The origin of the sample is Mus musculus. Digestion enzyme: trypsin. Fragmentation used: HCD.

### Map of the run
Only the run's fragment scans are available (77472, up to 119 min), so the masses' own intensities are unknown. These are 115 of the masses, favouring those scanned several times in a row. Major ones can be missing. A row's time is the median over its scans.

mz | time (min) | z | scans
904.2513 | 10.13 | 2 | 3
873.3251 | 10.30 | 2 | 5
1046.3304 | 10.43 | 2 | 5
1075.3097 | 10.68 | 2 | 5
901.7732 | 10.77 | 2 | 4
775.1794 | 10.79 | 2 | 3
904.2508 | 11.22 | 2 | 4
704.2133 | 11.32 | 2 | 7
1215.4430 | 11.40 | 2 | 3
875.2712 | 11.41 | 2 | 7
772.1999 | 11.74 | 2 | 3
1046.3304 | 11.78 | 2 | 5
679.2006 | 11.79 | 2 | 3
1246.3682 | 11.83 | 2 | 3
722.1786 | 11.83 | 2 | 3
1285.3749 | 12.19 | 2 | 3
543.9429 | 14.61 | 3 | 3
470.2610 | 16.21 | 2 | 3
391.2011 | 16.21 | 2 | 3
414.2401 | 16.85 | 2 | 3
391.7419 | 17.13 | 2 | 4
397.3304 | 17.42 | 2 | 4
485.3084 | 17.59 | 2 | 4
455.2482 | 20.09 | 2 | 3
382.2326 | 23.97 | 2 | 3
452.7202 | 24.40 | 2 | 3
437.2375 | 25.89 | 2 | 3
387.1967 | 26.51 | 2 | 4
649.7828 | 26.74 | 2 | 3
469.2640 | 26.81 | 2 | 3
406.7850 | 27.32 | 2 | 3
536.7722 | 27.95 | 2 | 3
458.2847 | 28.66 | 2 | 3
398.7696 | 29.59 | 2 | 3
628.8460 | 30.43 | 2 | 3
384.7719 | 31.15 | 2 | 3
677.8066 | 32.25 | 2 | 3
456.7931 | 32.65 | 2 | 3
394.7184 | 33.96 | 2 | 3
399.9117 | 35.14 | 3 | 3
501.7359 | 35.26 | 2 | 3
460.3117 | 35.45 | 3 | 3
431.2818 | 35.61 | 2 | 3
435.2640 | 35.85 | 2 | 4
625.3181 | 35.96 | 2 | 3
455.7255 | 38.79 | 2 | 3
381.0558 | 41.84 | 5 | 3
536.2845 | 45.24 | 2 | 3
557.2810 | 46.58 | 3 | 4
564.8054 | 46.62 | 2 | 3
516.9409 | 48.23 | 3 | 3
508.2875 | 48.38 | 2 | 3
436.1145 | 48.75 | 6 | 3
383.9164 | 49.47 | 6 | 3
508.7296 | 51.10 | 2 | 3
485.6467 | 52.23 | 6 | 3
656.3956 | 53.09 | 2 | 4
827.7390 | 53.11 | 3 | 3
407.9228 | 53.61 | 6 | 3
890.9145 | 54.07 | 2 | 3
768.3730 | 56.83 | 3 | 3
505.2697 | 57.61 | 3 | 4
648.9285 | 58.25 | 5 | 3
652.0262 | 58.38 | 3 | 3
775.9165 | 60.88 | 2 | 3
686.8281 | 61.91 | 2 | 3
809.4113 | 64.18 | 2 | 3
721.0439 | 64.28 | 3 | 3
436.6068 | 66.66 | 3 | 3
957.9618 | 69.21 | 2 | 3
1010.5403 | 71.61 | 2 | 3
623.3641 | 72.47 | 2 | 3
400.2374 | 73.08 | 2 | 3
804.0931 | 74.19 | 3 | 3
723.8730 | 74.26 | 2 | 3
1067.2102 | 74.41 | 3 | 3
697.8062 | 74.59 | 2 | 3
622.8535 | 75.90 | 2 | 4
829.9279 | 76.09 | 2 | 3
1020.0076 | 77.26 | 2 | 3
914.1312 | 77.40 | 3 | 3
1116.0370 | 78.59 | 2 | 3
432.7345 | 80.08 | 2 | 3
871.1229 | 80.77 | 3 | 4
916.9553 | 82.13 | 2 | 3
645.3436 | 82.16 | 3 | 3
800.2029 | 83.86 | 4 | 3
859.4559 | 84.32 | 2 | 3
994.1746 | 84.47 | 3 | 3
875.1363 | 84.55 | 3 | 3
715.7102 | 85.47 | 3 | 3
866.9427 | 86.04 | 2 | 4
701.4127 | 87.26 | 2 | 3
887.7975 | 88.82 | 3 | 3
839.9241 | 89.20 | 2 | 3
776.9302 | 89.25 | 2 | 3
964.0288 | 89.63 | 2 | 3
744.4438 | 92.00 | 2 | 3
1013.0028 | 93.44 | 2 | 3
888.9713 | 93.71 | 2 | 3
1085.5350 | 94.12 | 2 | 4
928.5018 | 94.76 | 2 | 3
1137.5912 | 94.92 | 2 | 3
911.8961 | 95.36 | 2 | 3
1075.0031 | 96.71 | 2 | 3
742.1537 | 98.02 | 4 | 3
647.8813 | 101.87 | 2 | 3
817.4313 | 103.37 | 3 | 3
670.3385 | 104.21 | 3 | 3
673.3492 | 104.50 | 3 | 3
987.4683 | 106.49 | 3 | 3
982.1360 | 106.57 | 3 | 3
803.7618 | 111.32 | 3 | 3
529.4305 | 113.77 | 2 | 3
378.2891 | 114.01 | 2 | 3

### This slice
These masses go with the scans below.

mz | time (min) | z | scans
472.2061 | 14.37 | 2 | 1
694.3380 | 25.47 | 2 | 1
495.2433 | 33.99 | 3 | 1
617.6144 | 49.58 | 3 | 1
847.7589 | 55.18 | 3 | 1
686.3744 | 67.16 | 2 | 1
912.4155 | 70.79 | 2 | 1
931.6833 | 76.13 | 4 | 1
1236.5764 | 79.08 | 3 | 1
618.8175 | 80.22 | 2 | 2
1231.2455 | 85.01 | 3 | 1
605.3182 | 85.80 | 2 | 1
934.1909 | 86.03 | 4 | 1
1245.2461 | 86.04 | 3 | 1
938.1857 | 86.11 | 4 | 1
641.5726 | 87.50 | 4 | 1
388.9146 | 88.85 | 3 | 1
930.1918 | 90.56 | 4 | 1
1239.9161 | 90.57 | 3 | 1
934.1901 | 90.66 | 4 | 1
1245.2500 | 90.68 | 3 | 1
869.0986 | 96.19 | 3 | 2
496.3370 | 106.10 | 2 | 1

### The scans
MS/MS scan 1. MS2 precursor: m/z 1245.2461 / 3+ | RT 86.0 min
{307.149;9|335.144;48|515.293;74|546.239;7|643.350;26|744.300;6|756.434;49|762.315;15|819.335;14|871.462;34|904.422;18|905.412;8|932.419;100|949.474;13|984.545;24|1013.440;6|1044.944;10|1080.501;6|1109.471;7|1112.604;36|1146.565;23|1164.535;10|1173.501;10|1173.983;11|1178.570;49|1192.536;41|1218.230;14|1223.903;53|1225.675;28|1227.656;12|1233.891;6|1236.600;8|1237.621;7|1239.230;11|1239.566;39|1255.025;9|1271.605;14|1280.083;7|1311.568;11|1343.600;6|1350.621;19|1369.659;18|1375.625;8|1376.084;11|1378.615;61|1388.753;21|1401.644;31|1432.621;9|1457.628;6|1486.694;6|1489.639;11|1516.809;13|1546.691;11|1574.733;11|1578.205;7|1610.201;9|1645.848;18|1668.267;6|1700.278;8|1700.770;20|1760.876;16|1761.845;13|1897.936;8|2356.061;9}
Sequence: (+26.02)-HGNPNSEGLPYWPVM(+15.99)DHDEQYLQLDIQPSVGR
Match probability: 0.30
Next best: none
Assignments:
  515.293 y5
  643.350 y6 +Q
  756.434 y7 +I
  871.462 y8 +D
  984.545 y9 +L
  1112.604 y10 +Q
  1388.753 y12 +YL
  1516.809 y13 +Q
  1645.848 y14 +E
  1760.876 y15 +D
  1897.936 y16 +H
  949.474 y16²⁺
  1080.501 y18²⁺ +M(+15.99)D
  1178.570 y20²⁺ +PV
  1271.605 y21²⁺ +W
  335.144 b3 +(+26.02)-HGN
  546.239 b5 +PN
  762.315 b7 +SE
  819.335 b8 +G
  932.419 b9 +L
  1192.536 b11 +PY
  1378.615 b12 +W
  1574.733 b14 +PV
  1044.944 b18²⁺
  1109.471 b19²⁺ +E
  1173.501 b20²⁺ +Q
  1255.025 b21²⁺ +Y
  1311.568 b22²⁺ +L
  1489.639 b25²⁺ +QLD
  1146.565 y20-CH4SO²⁺
  744.300 b7-H2O
  307.149 a3
  904.422 a9
  1164.535 a11
  1350.621 a12
  1239.566 parent-NH3³⁺

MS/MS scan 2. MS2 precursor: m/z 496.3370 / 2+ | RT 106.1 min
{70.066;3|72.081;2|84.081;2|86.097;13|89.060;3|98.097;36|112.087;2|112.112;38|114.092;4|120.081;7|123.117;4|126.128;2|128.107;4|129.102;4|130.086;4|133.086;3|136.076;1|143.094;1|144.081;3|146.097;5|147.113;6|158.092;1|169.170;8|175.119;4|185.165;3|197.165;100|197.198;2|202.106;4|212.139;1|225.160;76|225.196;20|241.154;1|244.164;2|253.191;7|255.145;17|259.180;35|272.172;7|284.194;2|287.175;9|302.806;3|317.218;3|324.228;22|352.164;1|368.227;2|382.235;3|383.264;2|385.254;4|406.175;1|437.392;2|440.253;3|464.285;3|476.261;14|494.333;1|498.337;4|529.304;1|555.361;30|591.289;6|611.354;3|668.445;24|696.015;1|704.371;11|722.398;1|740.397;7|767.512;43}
Sequence: (+26.02)-VVVLGLLPR
Match probability: 0.85
Next best: none
Assignments:
  175.119 y1 +R
  272.172 y2 +P
  385.254 y3 +L
  498.337 y4 +L
  555.361 y5 +G
  668.445 y6 +L
  767.512 y7 +V
  225.160 b2 +(+26.02)-VV
  324.228 b3 +V
  494.333 b5 +LG
  158.092 y1-NH3
  255.145 y2-NH3
  368.227 y3-NH3
  98.097 a1
  197.165 a2
  284.194 internal LGL
  383.264 internal VLGL
  70.066 immonium P
  72.081 immonium V
  86.097 immonium L/I
  112.087 immonium R-NH3

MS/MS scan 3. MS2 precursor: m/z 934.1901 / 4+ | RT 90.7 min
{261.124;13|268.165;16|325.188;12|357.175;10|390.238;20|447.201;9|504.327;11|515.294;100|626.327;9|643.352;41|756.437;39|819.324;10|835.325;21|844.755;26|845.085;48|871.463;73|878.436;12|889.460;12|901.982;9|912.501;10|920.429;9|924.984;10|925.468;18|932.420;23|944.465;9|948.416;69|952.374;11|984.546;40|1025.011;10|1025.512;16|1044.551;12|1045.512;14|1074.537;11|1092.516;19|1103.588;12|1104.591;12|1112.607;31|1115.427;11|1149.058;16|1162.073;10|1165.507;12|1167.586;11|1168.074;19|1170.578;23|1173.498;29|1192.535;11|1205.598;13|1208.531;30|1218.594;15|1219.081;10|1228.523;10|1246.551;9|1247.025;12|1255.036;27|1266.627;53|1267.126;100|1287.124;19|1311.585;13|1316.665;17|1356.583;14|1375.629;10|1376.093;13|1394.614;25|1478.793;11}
Sequence: unknown

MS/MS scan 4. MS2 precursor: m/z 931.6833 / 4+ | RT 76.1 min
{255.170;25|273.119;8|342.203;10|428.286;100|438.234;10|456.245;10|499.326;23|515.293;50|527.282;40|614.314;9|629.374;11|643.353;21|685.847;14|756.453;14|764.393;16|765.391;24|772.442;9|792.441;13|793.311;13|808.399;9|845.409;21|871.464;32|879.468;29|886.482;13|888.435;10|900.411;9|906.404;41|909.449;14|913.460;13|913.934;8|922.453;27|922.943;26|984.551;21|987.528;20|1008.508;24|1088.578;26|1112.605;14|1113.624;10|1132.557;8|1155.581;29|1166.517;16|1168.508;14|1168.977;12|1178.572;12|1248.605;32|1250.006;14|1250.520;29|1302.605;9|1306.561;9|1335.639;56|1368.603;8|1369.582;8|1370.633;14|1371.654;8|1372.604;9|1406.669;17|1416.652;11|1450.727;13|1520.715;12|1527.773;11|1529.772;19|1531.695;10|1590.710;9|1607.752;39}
Sequence: HGNPNSEGLPYW(+15.99)PVM(+15.99)DHDEQYLQLDIQPSVGR
Match probability: 0.30
Next best: HGNPNSEGLPYW(+15.99)PVMDH(+15.99)DEQYLQLDIQPSVGR, probability 0.05
The doubt is over which residue is modified.
Assignments under the best match:
  515.293 y5
  643.353 y6 +Q
  871.464 y8 +DI
  984.551 y9 +L
  1112.605 y10 +Q
  1178.572 y20²⁺
  793.311 b8
  906.404 b9 +L
  1166.517 b11 +PY
  1368.603 b12 +W(+15.99)
  1168.508 b20²⁺
  1250.006 b21²⁺ +Y
  1306.561 b22²⁺ +L
  342.203 internal LDI

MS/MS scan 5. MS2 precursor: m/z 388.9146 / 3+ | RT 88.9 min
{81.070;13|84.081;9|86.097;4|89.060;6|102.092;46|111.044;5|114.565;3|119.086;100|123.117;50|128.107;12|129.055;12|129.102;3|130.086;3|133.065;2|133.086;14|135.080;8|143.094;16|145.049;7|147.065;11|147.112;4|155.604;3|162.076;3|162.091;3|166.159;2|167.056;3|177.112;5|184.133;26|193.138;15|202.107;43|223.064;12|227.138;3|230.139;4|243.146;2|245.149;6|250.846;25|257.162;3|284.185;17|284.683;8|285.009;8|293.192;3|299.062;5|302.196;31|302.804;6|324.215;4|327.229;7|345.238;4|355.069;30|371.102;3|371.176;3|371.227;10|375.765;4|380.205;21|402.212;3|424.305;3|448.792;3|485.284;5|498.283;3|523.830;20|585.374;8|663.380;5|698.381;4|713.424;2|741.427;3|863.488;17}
Sequence: no reliable match

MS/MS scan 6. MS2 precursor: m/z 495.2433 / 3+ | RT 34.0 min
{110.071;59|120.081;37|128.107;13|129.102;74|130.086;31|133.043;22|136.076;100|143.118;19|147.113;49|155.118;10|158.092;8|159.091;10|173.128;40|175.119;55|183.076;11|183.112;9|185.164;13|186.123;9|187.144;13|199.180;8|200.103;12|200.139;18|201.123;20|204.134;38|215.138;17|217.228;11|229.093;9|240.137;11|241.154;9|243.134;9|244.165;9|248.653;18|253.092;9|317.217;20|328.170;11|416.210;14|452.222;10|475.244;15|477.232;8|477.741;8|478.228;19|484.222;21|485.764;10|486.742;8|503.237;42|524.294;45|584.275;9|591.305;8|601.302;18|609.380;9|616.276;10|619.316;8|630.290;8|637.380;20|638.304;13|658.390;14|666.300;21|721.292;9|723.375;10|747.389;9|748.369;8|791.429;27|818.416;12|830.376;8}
Sequence: RVC(+57.02)SYC(+57.02)NNILGK
Match probability: 0.99
Next best: none
Assignments:
  147.113 y1 +K
  204.134 y2 +G
  317.217 y3 +L
  658.390 y6 +NNI
  818.416 y7 +C(+57.02)
  416.210 b3 +RVC(+57.02)
  503.237 b4 +S
  666.300 b5 +Y
  129.102 y1-H2O
  130.086 y1-NH3
  186.123 y2-H2O
  120.081 b2-NH3²⁺
  475.244 a4
  638.304 a5
  133.043 immonium C(cam)
  136.076 immonium Y

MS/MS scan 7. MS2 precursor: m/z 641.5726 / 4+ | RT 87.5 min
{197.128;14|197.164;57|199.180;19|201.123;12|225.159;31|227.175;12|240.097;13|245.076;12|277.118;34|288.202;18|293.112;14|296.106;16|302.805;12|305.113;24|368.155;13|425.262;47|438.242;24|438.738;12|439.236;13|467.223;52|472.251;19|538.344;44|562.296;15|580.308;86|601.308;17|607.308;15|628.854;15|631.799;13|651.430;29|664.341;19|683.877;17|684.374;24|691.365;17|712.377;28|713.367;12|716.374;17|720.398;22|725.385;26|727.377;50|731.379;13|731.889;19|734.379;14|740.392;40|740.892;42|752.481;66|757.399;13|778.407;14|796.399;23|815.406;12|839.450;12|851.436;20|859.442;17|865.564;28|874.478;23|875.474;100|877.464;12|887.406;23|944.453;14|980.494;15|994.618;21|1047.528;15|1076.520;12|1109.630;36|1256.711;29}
Sequence: HTEVLFC(+57.02)YEQFDELTLLHLR
Match probability: 0.99
Next best: none
Assignments:
  288.202 y2 +LR
  425.262 y3 +H
  538.344 y4 +L
  651.430 y5 +L
  752.481 y6 +T
  865.564 y7 +L
  1109.630 y9 +DE
  1256.711 y10 +F
  628.854 y10²⁺
  757.399 y12²⁺ +EQ
  607.308 y19⁴⁺
  368.155 b3 +HTE
  467.223 b4 +V
  580.308 b5 +L
  727.377 b6 +F
  887.406 b7 +C(+57.02)
  683.877 y11-H2O²⁺
  684.374 y11-NH3²⁺
  562.296 b5-H2O

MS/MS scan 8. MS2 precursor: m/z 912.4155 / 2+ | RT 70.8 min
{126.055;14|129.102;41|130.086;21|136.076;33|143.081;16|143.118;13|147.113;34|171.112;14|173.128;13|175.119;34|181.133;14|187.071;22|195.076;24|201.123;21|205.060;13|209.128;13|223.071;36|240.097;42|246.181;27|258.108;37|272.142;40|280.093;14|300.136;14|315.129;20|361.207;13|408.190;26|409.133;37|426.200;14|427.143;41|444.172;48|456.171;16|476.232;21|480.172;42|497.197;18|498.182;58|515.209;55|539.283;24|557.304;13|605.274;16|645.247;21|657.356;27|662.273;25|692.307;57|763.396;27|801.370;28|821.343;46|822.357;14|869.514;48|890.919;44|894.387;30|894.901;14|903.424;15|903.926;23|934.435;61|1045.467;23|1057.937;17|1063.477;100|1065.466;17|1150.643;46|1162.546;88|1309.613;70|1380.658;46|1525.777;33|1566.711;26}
Sequence: (+42.01)-QSGEAFVELESEDDVK
Match probability: 0.80
Next best: none
Assignments:
  147.113 y1 +K
  246.181 y2 +V
  361.207 y3 +D
  476.232 y4 +D
  605.274 y5 +E
  692.307 y6 +S
  821.343 y7 +E
  934.435 y8 +L
  1063.477 y9 +E
  1162.546 y10 +V
  1309.613 y11 +F
  1380.658 y12 +A
  1566.711 y14 +GE
  258.108 b2 +(+42.01)-QS
  315.129 b3 +G
  444.172 b4 +E
  515.209 b5 +A
  662.273 b6 +F
  129.102 y1-H2O
  130.086 y1-NH3
  1045.467 y9-H2O
  240.097 b2-H2O
  427.143 b4-NH3
  497.197 b5-H2O
  498.182 b5-NH3
  645.247 b6-NH3
  143.081 a1
  187.071 internal GE

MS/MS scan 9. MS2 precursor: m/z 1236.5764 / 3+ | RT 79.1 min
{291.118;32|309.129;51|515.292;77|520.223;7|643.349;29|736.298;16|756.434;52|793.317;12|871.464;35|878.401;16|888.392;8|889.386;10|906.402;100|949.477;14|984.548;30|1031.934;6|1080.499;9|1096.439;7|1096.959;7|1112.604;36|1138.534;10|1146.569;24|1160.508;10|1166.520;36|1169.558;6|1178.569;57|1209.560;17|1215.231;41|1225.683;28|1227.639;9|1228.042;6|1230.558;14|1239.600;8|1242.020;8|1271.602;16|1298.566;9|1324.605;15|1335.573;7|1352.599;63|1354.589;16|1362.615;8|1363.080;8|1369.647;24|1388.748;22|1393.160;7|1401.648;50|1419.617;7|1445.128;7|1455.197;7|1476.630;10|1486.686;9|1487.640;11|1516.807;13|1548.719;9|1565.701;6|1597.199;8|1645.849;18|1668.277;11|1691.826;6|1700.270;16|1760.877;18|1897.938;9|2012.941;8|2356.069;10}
Sequence: HGNPNSEGLPYWPVM(+15.99)DHDEQYLQLDIQPSVGR
Match probability: 0.99
Next best: none
Assignments:
  515.292 y5
  643.349 y6 +Q
  756.434 y7 +I
  871.464 y8 +D
  984.548 y9 +L
  1112.604 y10 +Q
  1225.683 y11 +L
  1388.748 y12 +Y
  1516.807 y13 +Q
  1645.849 y14 +E
  1760.877 y15 +D
  1897.938 y16 +H
  949.477 y16²⁺
  2012.941 y17 +D
  1080.499 y18²⁺ +M(+15.99)
  1178.569 y20²⁺ +PV
  1271.602 y21²⁺ +W
  1401.648 y23²⁺ +PY
  309.129 b3 +HGN
  520.223 b5 +PN
  736.298 b7 +SE
  793.317 b8 +G
  906.402 b9 +L
  1166.520 b11 +PY
  1352.599 b12 +W
  1548.719 b14 +PV
  1031.934 b18²⁺
  1242.020 b21²⁺ +EQY
  1298.566 b22²⁺ +L
  1476.630 b25²⁺ +QLD
  1597.199 b27²⁺ +IQ
  1146.569 y20-CH4SO²⁺
  1169.558 y20-H2O²⁺
  1239.600 y21-CH4SO²⁺
  1393.160 y23-NH3²⁺
  291.118 b3-H2O
  888.392 b9-H2O
  889.386 b9-NH3
  1335.573 b12-NH3
  1324.605 a12
  1230.558 parent-H2O³⁺

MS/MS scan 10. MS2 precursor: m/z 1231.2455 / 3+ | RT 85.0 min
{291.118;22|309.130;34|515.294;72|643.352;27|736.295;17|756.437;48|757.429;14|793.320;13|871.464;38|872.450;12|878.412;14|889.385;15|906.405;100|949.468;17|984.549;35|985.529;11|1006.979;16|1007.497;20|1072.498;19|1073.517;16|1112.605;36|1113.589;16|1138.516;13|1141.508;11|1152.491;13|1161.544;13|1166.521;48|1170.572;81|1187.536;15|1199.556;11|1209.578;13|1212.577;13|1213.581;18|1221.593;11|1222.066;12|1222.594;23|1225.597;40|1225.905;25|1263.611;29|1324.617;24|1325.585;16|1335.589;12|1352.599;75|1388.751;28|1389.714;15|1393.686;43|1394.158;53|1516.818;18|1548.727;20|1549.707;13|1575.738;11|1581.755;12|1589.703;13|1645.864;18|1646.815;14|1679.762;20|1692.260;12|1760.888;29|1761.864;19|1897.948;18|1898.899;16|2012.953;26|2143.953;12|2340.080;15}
Against scan 9, this peptide measures about 15.99 Da lighter. Recurring here: scan 9's y10, y12, y13, y14, y15, y16, y16²⁺ and y17. Moved by the same mass, divided by the ion's charge: that scan's y18²⁺ to 1072.498, y20²⁺ to 1170.572, y21²⁺ to 1263.611.
Sequence: HGNPNSEGLPYWPVMDHDEQYLQLDIQPSVGR
Match probability: 0.99
Next best: none
Assignments:
  515.294 y5
  643.352 y6 +Q
  756.437 y7 +I
  871.464 y8 +D
  984.549 y9 +L
  1112.605 y10 +Q
  1388.751 y12 +YL
  1516.818 y13 +Q
  1645.864 y14 +E
  1760.888 y15 +D
  1897.948 y16 +H
  949.468 y16²⁺
  2012.953 y17 +D
  1006.979 y17²⁺
  1072.498 y18²⁺ +M
  1170.572 y20²⁺ +PV
  1263.611 y21²⁺ +W
  1393.686 y23²⁺ +PY
  309.130 b3 +HGN
  736.295 b7
  793.320 b8 +G
  906.405 b9 +L
  1166.521 b11 +PY
  1352.599 b12 +W
  1548.727 b14 +PV
  1679.762 b15 +M
  1152.491 b20²⁺
  1161.544 y20-H2O²⁺
  291.118 b3-H2O
  889.385 b9-NH3
  1335.589 b12-NH3
  878.412 a9

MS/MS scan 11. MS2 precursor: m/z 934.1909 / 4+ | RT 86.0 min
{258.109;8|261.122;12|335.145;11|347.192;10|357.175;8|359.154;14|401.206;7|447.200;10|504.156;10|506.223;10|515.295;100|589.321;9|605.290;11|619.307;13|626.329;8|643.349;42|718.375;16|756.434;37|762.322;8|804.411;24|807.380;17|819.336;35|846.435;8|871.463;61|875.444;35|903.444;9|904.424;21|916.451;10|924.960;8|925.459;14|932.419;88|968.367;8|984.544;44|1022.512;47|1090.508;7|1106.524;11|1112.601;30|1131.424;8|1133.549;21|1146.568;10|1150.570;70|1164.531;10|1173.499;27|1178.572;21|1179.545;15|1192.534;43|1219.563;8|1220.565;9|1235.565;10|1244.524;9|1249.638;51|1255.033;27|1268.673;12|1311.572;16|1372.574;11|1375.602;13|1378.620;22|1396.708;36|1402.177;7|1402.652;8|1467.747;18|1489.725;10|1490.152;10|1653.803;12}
Sequence: no reliable match

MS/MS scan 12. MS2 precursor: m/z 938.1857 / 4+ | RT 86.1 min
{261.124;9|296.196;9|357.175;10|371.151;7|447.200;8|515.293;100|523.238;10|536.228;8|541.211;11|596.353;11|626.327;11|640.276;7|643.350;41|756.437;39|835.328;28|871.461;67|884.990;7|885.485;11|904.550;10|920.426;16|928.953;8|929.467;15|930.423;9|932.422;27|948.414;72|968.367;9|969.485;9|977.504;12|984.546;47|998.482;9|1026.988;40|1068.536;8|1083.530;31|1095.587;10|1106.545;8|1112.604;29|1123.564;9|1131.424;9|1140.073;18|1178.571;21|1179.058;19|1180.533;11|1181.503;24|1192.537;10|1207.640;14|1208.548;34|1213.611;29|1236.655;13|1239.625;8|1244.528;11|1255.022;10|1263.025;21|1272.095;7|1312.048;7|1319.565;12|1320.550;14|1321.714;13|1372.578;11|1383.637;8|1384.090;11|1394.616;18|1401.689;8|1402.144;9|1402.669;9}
Sequence: no reliable match

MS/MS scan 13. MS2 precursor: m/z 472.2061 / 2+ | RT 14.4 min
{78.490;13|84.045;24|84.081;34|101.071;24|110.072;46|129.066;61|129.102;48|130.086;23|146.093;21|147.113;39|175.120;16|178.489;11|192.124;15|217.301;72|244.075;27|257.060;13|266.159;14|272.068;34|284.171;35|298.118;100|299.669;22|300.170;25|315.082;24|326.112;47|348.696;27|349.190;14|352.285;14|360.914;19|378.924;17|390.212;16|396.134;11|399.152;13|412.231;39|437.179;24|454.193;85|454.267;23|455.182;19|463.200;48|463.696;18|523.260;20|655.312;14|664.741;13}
Sequence: QC(+57.02)NEGAHK
Match probability: 0.98
Next best: none
Assignments:
  147.113 y1 +K
  284.171 y2 +H
  412.231 y4 +GA
  655.312 y6 +NE
  399.152 b7²⁺
  129.102 y1-H2O
  130.086 y1-NH3
  266.159 y2-H2O
  523.260 y5-H2O
  272.068 b2-NH3
  101.071 a1
  463.200 parent-H2O²⁺
  463.696 parent-NH3²⁺
  84.045 immonium E-H2O
  84.081 immonium K-NH3
  110.072 immonium H

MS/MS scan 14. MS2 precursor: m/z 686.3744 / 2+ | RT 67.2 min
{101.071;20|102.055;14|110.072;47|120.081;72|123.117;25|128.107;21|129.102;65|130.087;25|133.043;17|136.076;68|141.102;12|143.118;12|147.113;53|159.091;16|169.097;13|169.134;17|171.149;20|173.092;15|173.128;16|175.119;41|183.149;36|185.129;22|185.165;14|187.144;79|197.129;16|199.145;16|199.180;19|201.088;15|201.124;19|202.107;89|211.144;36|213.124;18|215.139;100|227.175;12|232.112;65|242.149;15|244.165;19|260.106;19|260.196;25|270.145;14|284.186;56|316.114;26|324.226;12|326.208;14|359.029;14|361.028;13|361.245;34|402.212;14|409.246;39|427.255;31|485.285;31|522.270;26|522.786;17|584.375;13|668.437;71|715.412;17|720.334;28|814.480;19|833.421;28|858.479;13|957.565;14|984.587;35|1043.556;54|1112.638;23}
Sequence: C(+57.02)VQGLVQLEIGR
Match probability: 0.90
Next best: none
Assignments:
  175.119 y1 +R
  715.412 y6
  814.480 y7 +V
  984.587 y9 +GL
  1112.638 y10 +Q
  260.106 b2 +C(+57.02)V
  133.043 a1
  232.112 a2
  101.071 immonium Q
  102.055 immonium E

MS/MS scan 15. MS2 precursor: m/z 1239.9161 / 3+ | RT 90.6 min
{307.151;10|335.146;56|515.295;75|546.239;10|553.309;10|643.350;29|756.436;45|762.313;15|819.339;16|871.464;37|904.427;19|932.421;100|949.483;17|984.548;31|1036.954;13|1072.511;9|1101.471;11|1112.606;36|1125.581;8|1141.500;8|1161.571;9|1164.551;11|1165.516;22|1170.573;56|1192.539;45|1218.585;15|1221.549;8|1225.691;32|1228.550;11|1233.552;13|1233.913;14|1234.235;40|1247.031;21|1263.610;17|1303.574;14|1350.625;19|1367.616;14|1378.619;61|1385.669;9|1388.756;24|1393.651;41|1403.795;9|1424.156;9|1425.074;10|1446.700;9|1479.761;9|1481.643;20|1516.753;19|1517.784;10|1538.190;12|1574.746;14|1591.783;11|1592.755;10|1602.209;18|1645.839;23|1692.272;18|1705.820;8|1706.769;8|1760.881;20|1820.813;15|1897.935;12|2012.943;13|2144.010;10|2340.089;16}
Sequence: unidentified

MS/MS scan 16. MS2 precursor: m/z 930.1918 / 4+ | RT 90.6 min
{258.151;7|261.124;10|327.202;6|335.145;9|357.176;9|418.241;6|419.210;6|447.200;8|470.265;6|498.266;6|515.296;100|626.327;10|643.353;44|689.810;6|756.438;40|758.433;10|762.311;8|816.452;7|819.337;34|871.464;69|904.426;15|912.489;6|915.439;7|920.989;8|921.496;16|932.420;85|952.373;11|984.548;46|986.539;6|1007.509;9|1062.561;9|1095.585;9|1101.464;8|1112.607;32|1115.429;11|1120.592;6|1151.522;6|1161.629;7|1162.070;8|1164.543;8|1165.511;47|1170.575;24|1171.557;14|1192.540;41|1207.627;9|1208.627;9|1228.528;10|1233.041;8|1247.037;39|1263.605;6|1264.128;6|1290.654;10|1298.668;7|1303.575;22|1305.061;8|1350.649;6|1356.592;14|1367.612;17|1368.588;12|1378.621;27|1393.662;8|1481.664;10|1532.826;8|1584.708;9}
Sequence: not identified

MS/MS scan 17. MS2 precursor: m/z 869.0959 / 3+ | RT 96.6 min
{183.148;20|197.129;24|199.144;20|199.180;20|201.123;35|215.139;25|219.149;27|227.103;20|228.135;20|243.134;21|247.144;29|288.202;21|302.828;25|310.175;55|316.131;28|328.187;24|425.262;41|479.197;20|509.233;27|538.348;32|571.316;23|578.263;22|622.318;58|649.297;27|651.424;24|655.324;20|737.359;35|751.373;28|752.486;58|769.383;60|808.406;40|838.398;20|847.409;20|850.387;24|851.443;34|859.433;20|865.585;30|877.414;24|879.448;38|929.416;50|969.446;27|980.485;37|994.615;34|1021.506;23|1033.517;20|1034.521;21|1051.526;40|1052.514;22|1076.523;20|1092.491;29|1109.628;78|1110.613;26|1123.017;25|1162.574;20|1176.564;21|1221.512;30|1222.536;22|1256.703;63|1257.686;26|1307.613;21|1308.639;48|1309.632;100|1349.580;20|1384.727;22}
Sequence: (+42.01)-HTEVLFC(+57.02)YEQFDELTLLHLR
Match probability: 0.40
Next best: none
Assignments:
  288.202 y2 +LR
  425.262 y3 +H
  538.348 y4 +L
  651.424 y5 +L
  752.486 y6 +T
  994.615 y8 +EL
  1109.628 y9 +D
  1256.703 y10 +F
  509.233 b4
  622.318 b5 +L
  769.383 b6 +F
  929.416 b7 +C(+57.02)
  1092.491 b8 +Y
  1221.512 b9 +E
  1349.580 b10 +Q
  751.373 b6-H2O

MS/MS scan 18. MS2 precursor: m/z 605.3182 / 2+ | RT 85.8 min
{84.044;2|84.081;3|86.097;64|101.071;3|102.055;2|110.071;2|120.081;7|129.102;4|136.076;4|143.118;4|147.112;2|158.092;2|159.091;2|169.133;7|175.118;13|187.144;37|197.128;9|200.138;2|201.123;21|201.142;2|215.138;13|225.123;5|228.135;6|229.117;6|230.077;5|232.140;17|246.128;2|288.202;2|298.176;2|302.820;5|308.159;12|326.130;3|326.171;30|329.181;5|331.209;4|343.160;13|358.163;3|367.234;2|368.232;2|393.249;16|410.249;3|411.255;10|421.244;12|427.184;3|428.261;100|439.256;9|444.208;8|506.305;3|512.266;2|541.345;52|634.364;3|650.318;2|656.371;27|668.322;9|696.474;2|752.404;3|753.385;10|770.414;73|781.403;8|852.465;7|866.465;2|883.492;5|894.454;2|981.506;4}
Sequence: DLEAFQFALR
Match probability: 0.95
Next best: none
Assignments:
  175.118 y1 +R
  288.202 y2 +L
  506.305 y4 +FA
  634.364 y5 +Q
  852.465 y7 +AF
  981.506 y8 +E
  229.117 b2 +DL
  358.163 b3 +E
  158.092 y1-NH3
  201.123 a2
  84.044 immonium E-H2O
  86.097 immonium L/I
  101.071 immonium Q
  102.055 immonium E
  120.081 immonium F

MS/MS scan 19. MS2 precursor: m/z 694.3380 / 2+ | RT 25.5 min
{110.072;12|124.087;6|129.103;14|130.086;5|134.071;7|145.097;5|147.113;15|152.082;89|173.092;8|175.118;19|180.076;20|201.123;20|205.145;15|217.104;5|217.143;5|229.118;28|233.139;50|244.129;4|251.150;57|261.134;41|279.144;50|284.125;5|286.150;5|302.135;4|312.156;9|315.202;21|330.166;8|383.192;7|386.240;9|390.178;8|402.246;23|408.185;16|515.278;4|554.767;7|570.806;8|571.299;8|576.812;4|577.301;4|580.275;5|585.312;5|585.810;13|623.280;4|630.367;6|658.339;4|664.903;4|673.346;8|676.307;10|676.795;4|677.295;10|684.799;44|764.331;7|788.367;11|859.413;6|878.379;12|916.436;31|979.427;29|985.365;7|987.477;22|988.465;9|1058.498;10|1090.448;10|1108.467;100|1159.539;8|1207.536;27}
Sequence: VETAAGADGTEAPAK
Match probability: 0.99
Next best: none
Assignments:
  147.113 y1 +K
  315.202 y3 +PA
  386.240 y4 +A
  515.278 y5 +E
  673.346 y7 +GT
  788.367 y8 +D
  859.413 y9 +A
  916.436 y10 +G
  987.477 y11 +A
  1058.498 y12 +A
  1159.539 y13 +T
  580.275 y13²⁺
  229.118 b2 +VE
  330.166 b3 +T
  129.103 y1-H2O
  130.086 y1-NH3
  312.156 b3-H2O
  383.192 b4-H2O
  201.123 a2
  244.129 internal TAA
  284.125 internal ETA-H2O
  302.135 internal ETA

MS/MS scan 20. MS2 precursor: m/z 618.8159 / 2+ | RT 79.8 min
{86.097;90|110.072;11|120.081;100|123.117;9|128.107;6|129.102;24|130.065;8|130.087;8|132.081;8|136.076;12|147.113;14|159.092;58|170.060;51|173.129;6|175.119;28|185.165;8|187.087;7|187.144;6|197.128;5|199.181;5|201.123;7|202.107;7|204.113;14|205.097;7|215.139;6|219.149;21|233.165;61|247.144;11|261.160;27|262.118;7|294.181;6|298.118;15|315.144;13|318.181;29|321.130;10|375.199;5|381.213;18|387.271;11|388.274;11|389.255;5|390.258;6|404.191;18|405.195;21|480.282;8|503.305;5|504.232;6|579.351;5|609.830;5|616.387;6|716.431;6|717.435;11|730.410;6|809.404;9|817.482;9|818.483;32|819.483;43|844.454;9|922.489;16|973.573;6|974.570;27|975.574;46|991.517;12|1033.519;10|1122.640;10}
Sequence: WQLDDVVSFK
Match probability: 0.99
Next best: none
Assignments:
  147.113 y1 +K
  294.181 y2 +F
  381.213 y3 +S
  480.282 y4 +V
  579.351 y5 +V
  809.404 y7 +DD
  922.489 y8 +L
  315.144 b2 +WQ
  129.102 y1-H2O
  130.087 y1-NH3
  1033.519 y9-NH3
  298.118 b2-NH3
  86.097 immonium L/I
  120.081 immonium F
  159.092 immonium W
Probably co-isolated: IFGVTTLDIVR (2+), giving y1 175.119, b2 261.160, b3 318.181, y3 387.271, y6 716.431, y7 817.482, y9 973.573

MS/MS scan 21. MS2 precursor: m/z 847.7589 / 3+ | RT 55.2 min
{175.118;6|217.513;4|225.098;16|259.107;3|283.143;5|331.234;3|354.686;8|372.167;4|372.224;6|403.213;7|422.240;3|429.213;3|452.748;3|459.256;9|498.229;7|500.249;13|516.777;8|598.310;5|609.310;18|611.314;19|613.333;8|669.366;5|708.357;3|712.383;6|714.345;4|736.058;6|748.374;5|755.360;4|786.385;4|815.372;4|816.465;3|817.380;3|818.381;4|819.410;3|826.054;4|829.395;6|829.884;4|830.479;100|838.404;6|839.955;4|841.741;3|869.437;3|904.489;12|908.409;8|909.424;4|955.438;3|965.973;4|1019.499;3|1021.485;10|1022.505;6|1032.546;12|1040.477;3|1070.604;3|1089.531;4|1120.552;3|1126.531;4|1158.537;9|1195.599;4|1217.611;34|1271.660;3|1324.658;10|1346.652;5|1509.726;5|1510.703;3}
Sequence: ERPDLPPVQYEPVLC(+57.02)SRPTC(+57.02)K
Match probability: 0.98
Next best: none
Assignments:
  748.374 y6
  908.409 y7 +C(+57.02)
  1021.485 y8 +L
  1120.552 y9 +V
  1217.611 y10 +P
  609.310 y10²⁺
  1346.652 y11 +E
  1509.726 y12 +Y
  755.360 y12²⁺
  965.973 y16²⁺
  1022.505 y17²⁺ +L
  498.229 b4
  611.314 b5 +L
  708.357 b6 +P
  354.686 b6²⁺
  403.213 b7²⁺ +P
  904.489 b8 +V
  452.748 b8²⁺
  1032.546 b9 +Q
  516.777 b9²⁺
  1195.599 b10 +Y
  598.310 b10²⁺
  1324.658 b11 +E
  841.741 parent-H2O³⁺
  422.240 internal PPVQ
  714.345 internal PPVQYE

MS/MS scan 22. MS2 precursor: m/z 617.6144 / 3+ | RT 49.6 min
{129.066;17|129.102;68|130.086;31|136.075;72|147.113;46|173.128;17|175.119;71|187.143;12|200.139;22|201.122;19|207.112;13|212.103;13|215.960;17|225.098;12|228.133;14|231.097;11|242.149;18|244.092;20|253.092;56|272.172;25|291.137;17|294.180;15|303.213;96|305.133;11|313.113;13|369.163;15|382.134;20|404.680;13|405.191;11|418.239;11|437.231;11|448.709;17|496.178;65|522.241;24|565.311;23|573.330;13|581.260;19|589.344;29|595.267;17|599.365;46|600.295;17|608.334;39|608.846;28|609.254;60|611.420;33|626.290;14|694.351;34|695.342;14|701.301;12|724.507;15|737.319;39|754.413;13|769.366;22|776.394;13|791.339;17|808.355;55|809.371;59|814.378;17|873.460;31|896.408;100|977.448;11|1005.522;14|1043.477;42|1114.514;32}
Sequence: DHENIQAFSDEFDKR
Match probability: 0.99
Next best: none
Assignments:
  175.119 y1 +R
  303.213 y2 +K
  418.239 y3 +D
  565.311 y4 +F
  694.351 y5 +E
  809.371 y6 +D
  405.191 y6²⁺
  896.408 y7 +S
  448.709 y7²⁺
  1043.477 y8 +F
  522.241 y8²⁺
  1114.514 y9 +A
  253.092 b2 +DH
  382.134 b3 +E
  496.178 b4 +N
  609.254 b5 +I
  305.133 b5²⁺
  737.319 b6 +Q
  369.163 b6²⁺
  808.355 b7 +A
  404.680 b7²⁺
  225.098 a2
  200.139 internal NI-CO
  228.133 internal NI
  242.149 internal IQ
  244.092 internal EN

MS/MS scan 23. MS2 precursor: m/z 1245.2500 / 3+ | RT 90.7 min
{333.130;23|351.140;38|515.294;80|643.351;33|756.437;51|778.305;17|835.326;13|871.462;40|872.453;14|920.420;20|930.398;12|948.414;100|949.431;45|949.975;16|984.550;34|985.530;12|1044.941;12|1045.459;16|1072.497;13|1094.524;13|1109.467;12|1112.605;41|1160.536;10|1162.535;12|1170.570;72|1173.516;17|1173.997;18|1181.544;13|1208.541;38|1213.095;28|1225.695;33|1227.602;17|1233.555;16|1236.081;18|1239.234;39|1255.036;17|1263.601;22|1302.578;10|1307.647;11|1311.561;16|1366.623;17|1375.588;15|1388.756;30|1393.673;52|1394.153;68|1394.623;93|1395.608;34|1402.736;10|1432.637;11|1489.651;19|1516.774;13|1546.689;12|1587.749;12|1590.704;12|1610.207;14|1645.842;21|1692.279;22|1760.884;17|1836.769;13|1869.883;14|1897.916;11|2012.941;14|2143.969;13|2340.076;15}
Sequence: no peptide assigned

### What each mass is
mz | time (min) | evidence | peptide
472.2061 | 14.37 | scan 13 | QC(+57.02)NEGAHK
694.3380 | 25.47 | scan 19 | VETAAGADGTEAPAK
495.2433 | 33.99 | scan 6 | RVC(+57.02)SYC(+57.02)NNILGK
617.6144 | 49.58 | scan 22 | DHENIQAFSDEFDKR
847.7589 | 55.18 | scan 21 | ERPDLPPVQYEPVLC(+57.02)SRPTC(+57.02)K
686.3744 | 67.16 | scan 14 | C(+57.02)VQGLVQLEIGR
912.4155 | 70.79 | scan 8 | (+42.01)-QSGEAFVELESEDDVK (uncertain)
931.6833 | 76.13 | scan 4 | HGNPNSEGLPYW(+15.99)PVM(+15.99)DHDEQYLQLDIQPSVGR (only a guess)
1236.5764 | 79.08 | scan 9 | HGNPNSEGLPYWPVM(+15.99)DHDEQYLQLDIQPSVGR
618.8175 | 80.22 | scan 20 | WQLDDVVSFK
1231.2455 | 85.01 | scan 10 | HGNPNSEGLPYWPVMDHDEQYLQLDIQPSVGR
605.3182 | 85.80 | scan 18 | DLEAFQFALR
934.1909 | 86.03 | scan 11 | unknown
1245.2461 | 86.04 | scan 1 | (+26.02)-HGNPNSEGLPYWPVM(+15.99)DHDEQYLQLDIQPSVGR (only a guess)
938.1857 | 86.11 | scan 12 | unknown
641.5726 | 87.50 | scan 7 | HTEVLFC(+57.02)YEQFDELTLLHLR
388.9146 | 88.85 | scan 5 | unknown
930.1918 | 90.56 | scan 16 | unknown
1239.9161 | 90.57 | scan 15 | unknown
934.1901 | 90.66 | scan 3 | unknown
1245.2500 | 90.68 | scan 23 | unknown
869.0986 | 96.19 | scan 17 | (+42.01)-HTEVLFC(+57.02)YEQFDELTLLHLR (only a guess)
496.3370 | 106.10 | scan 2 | (+26.02)-VVVLGLLPR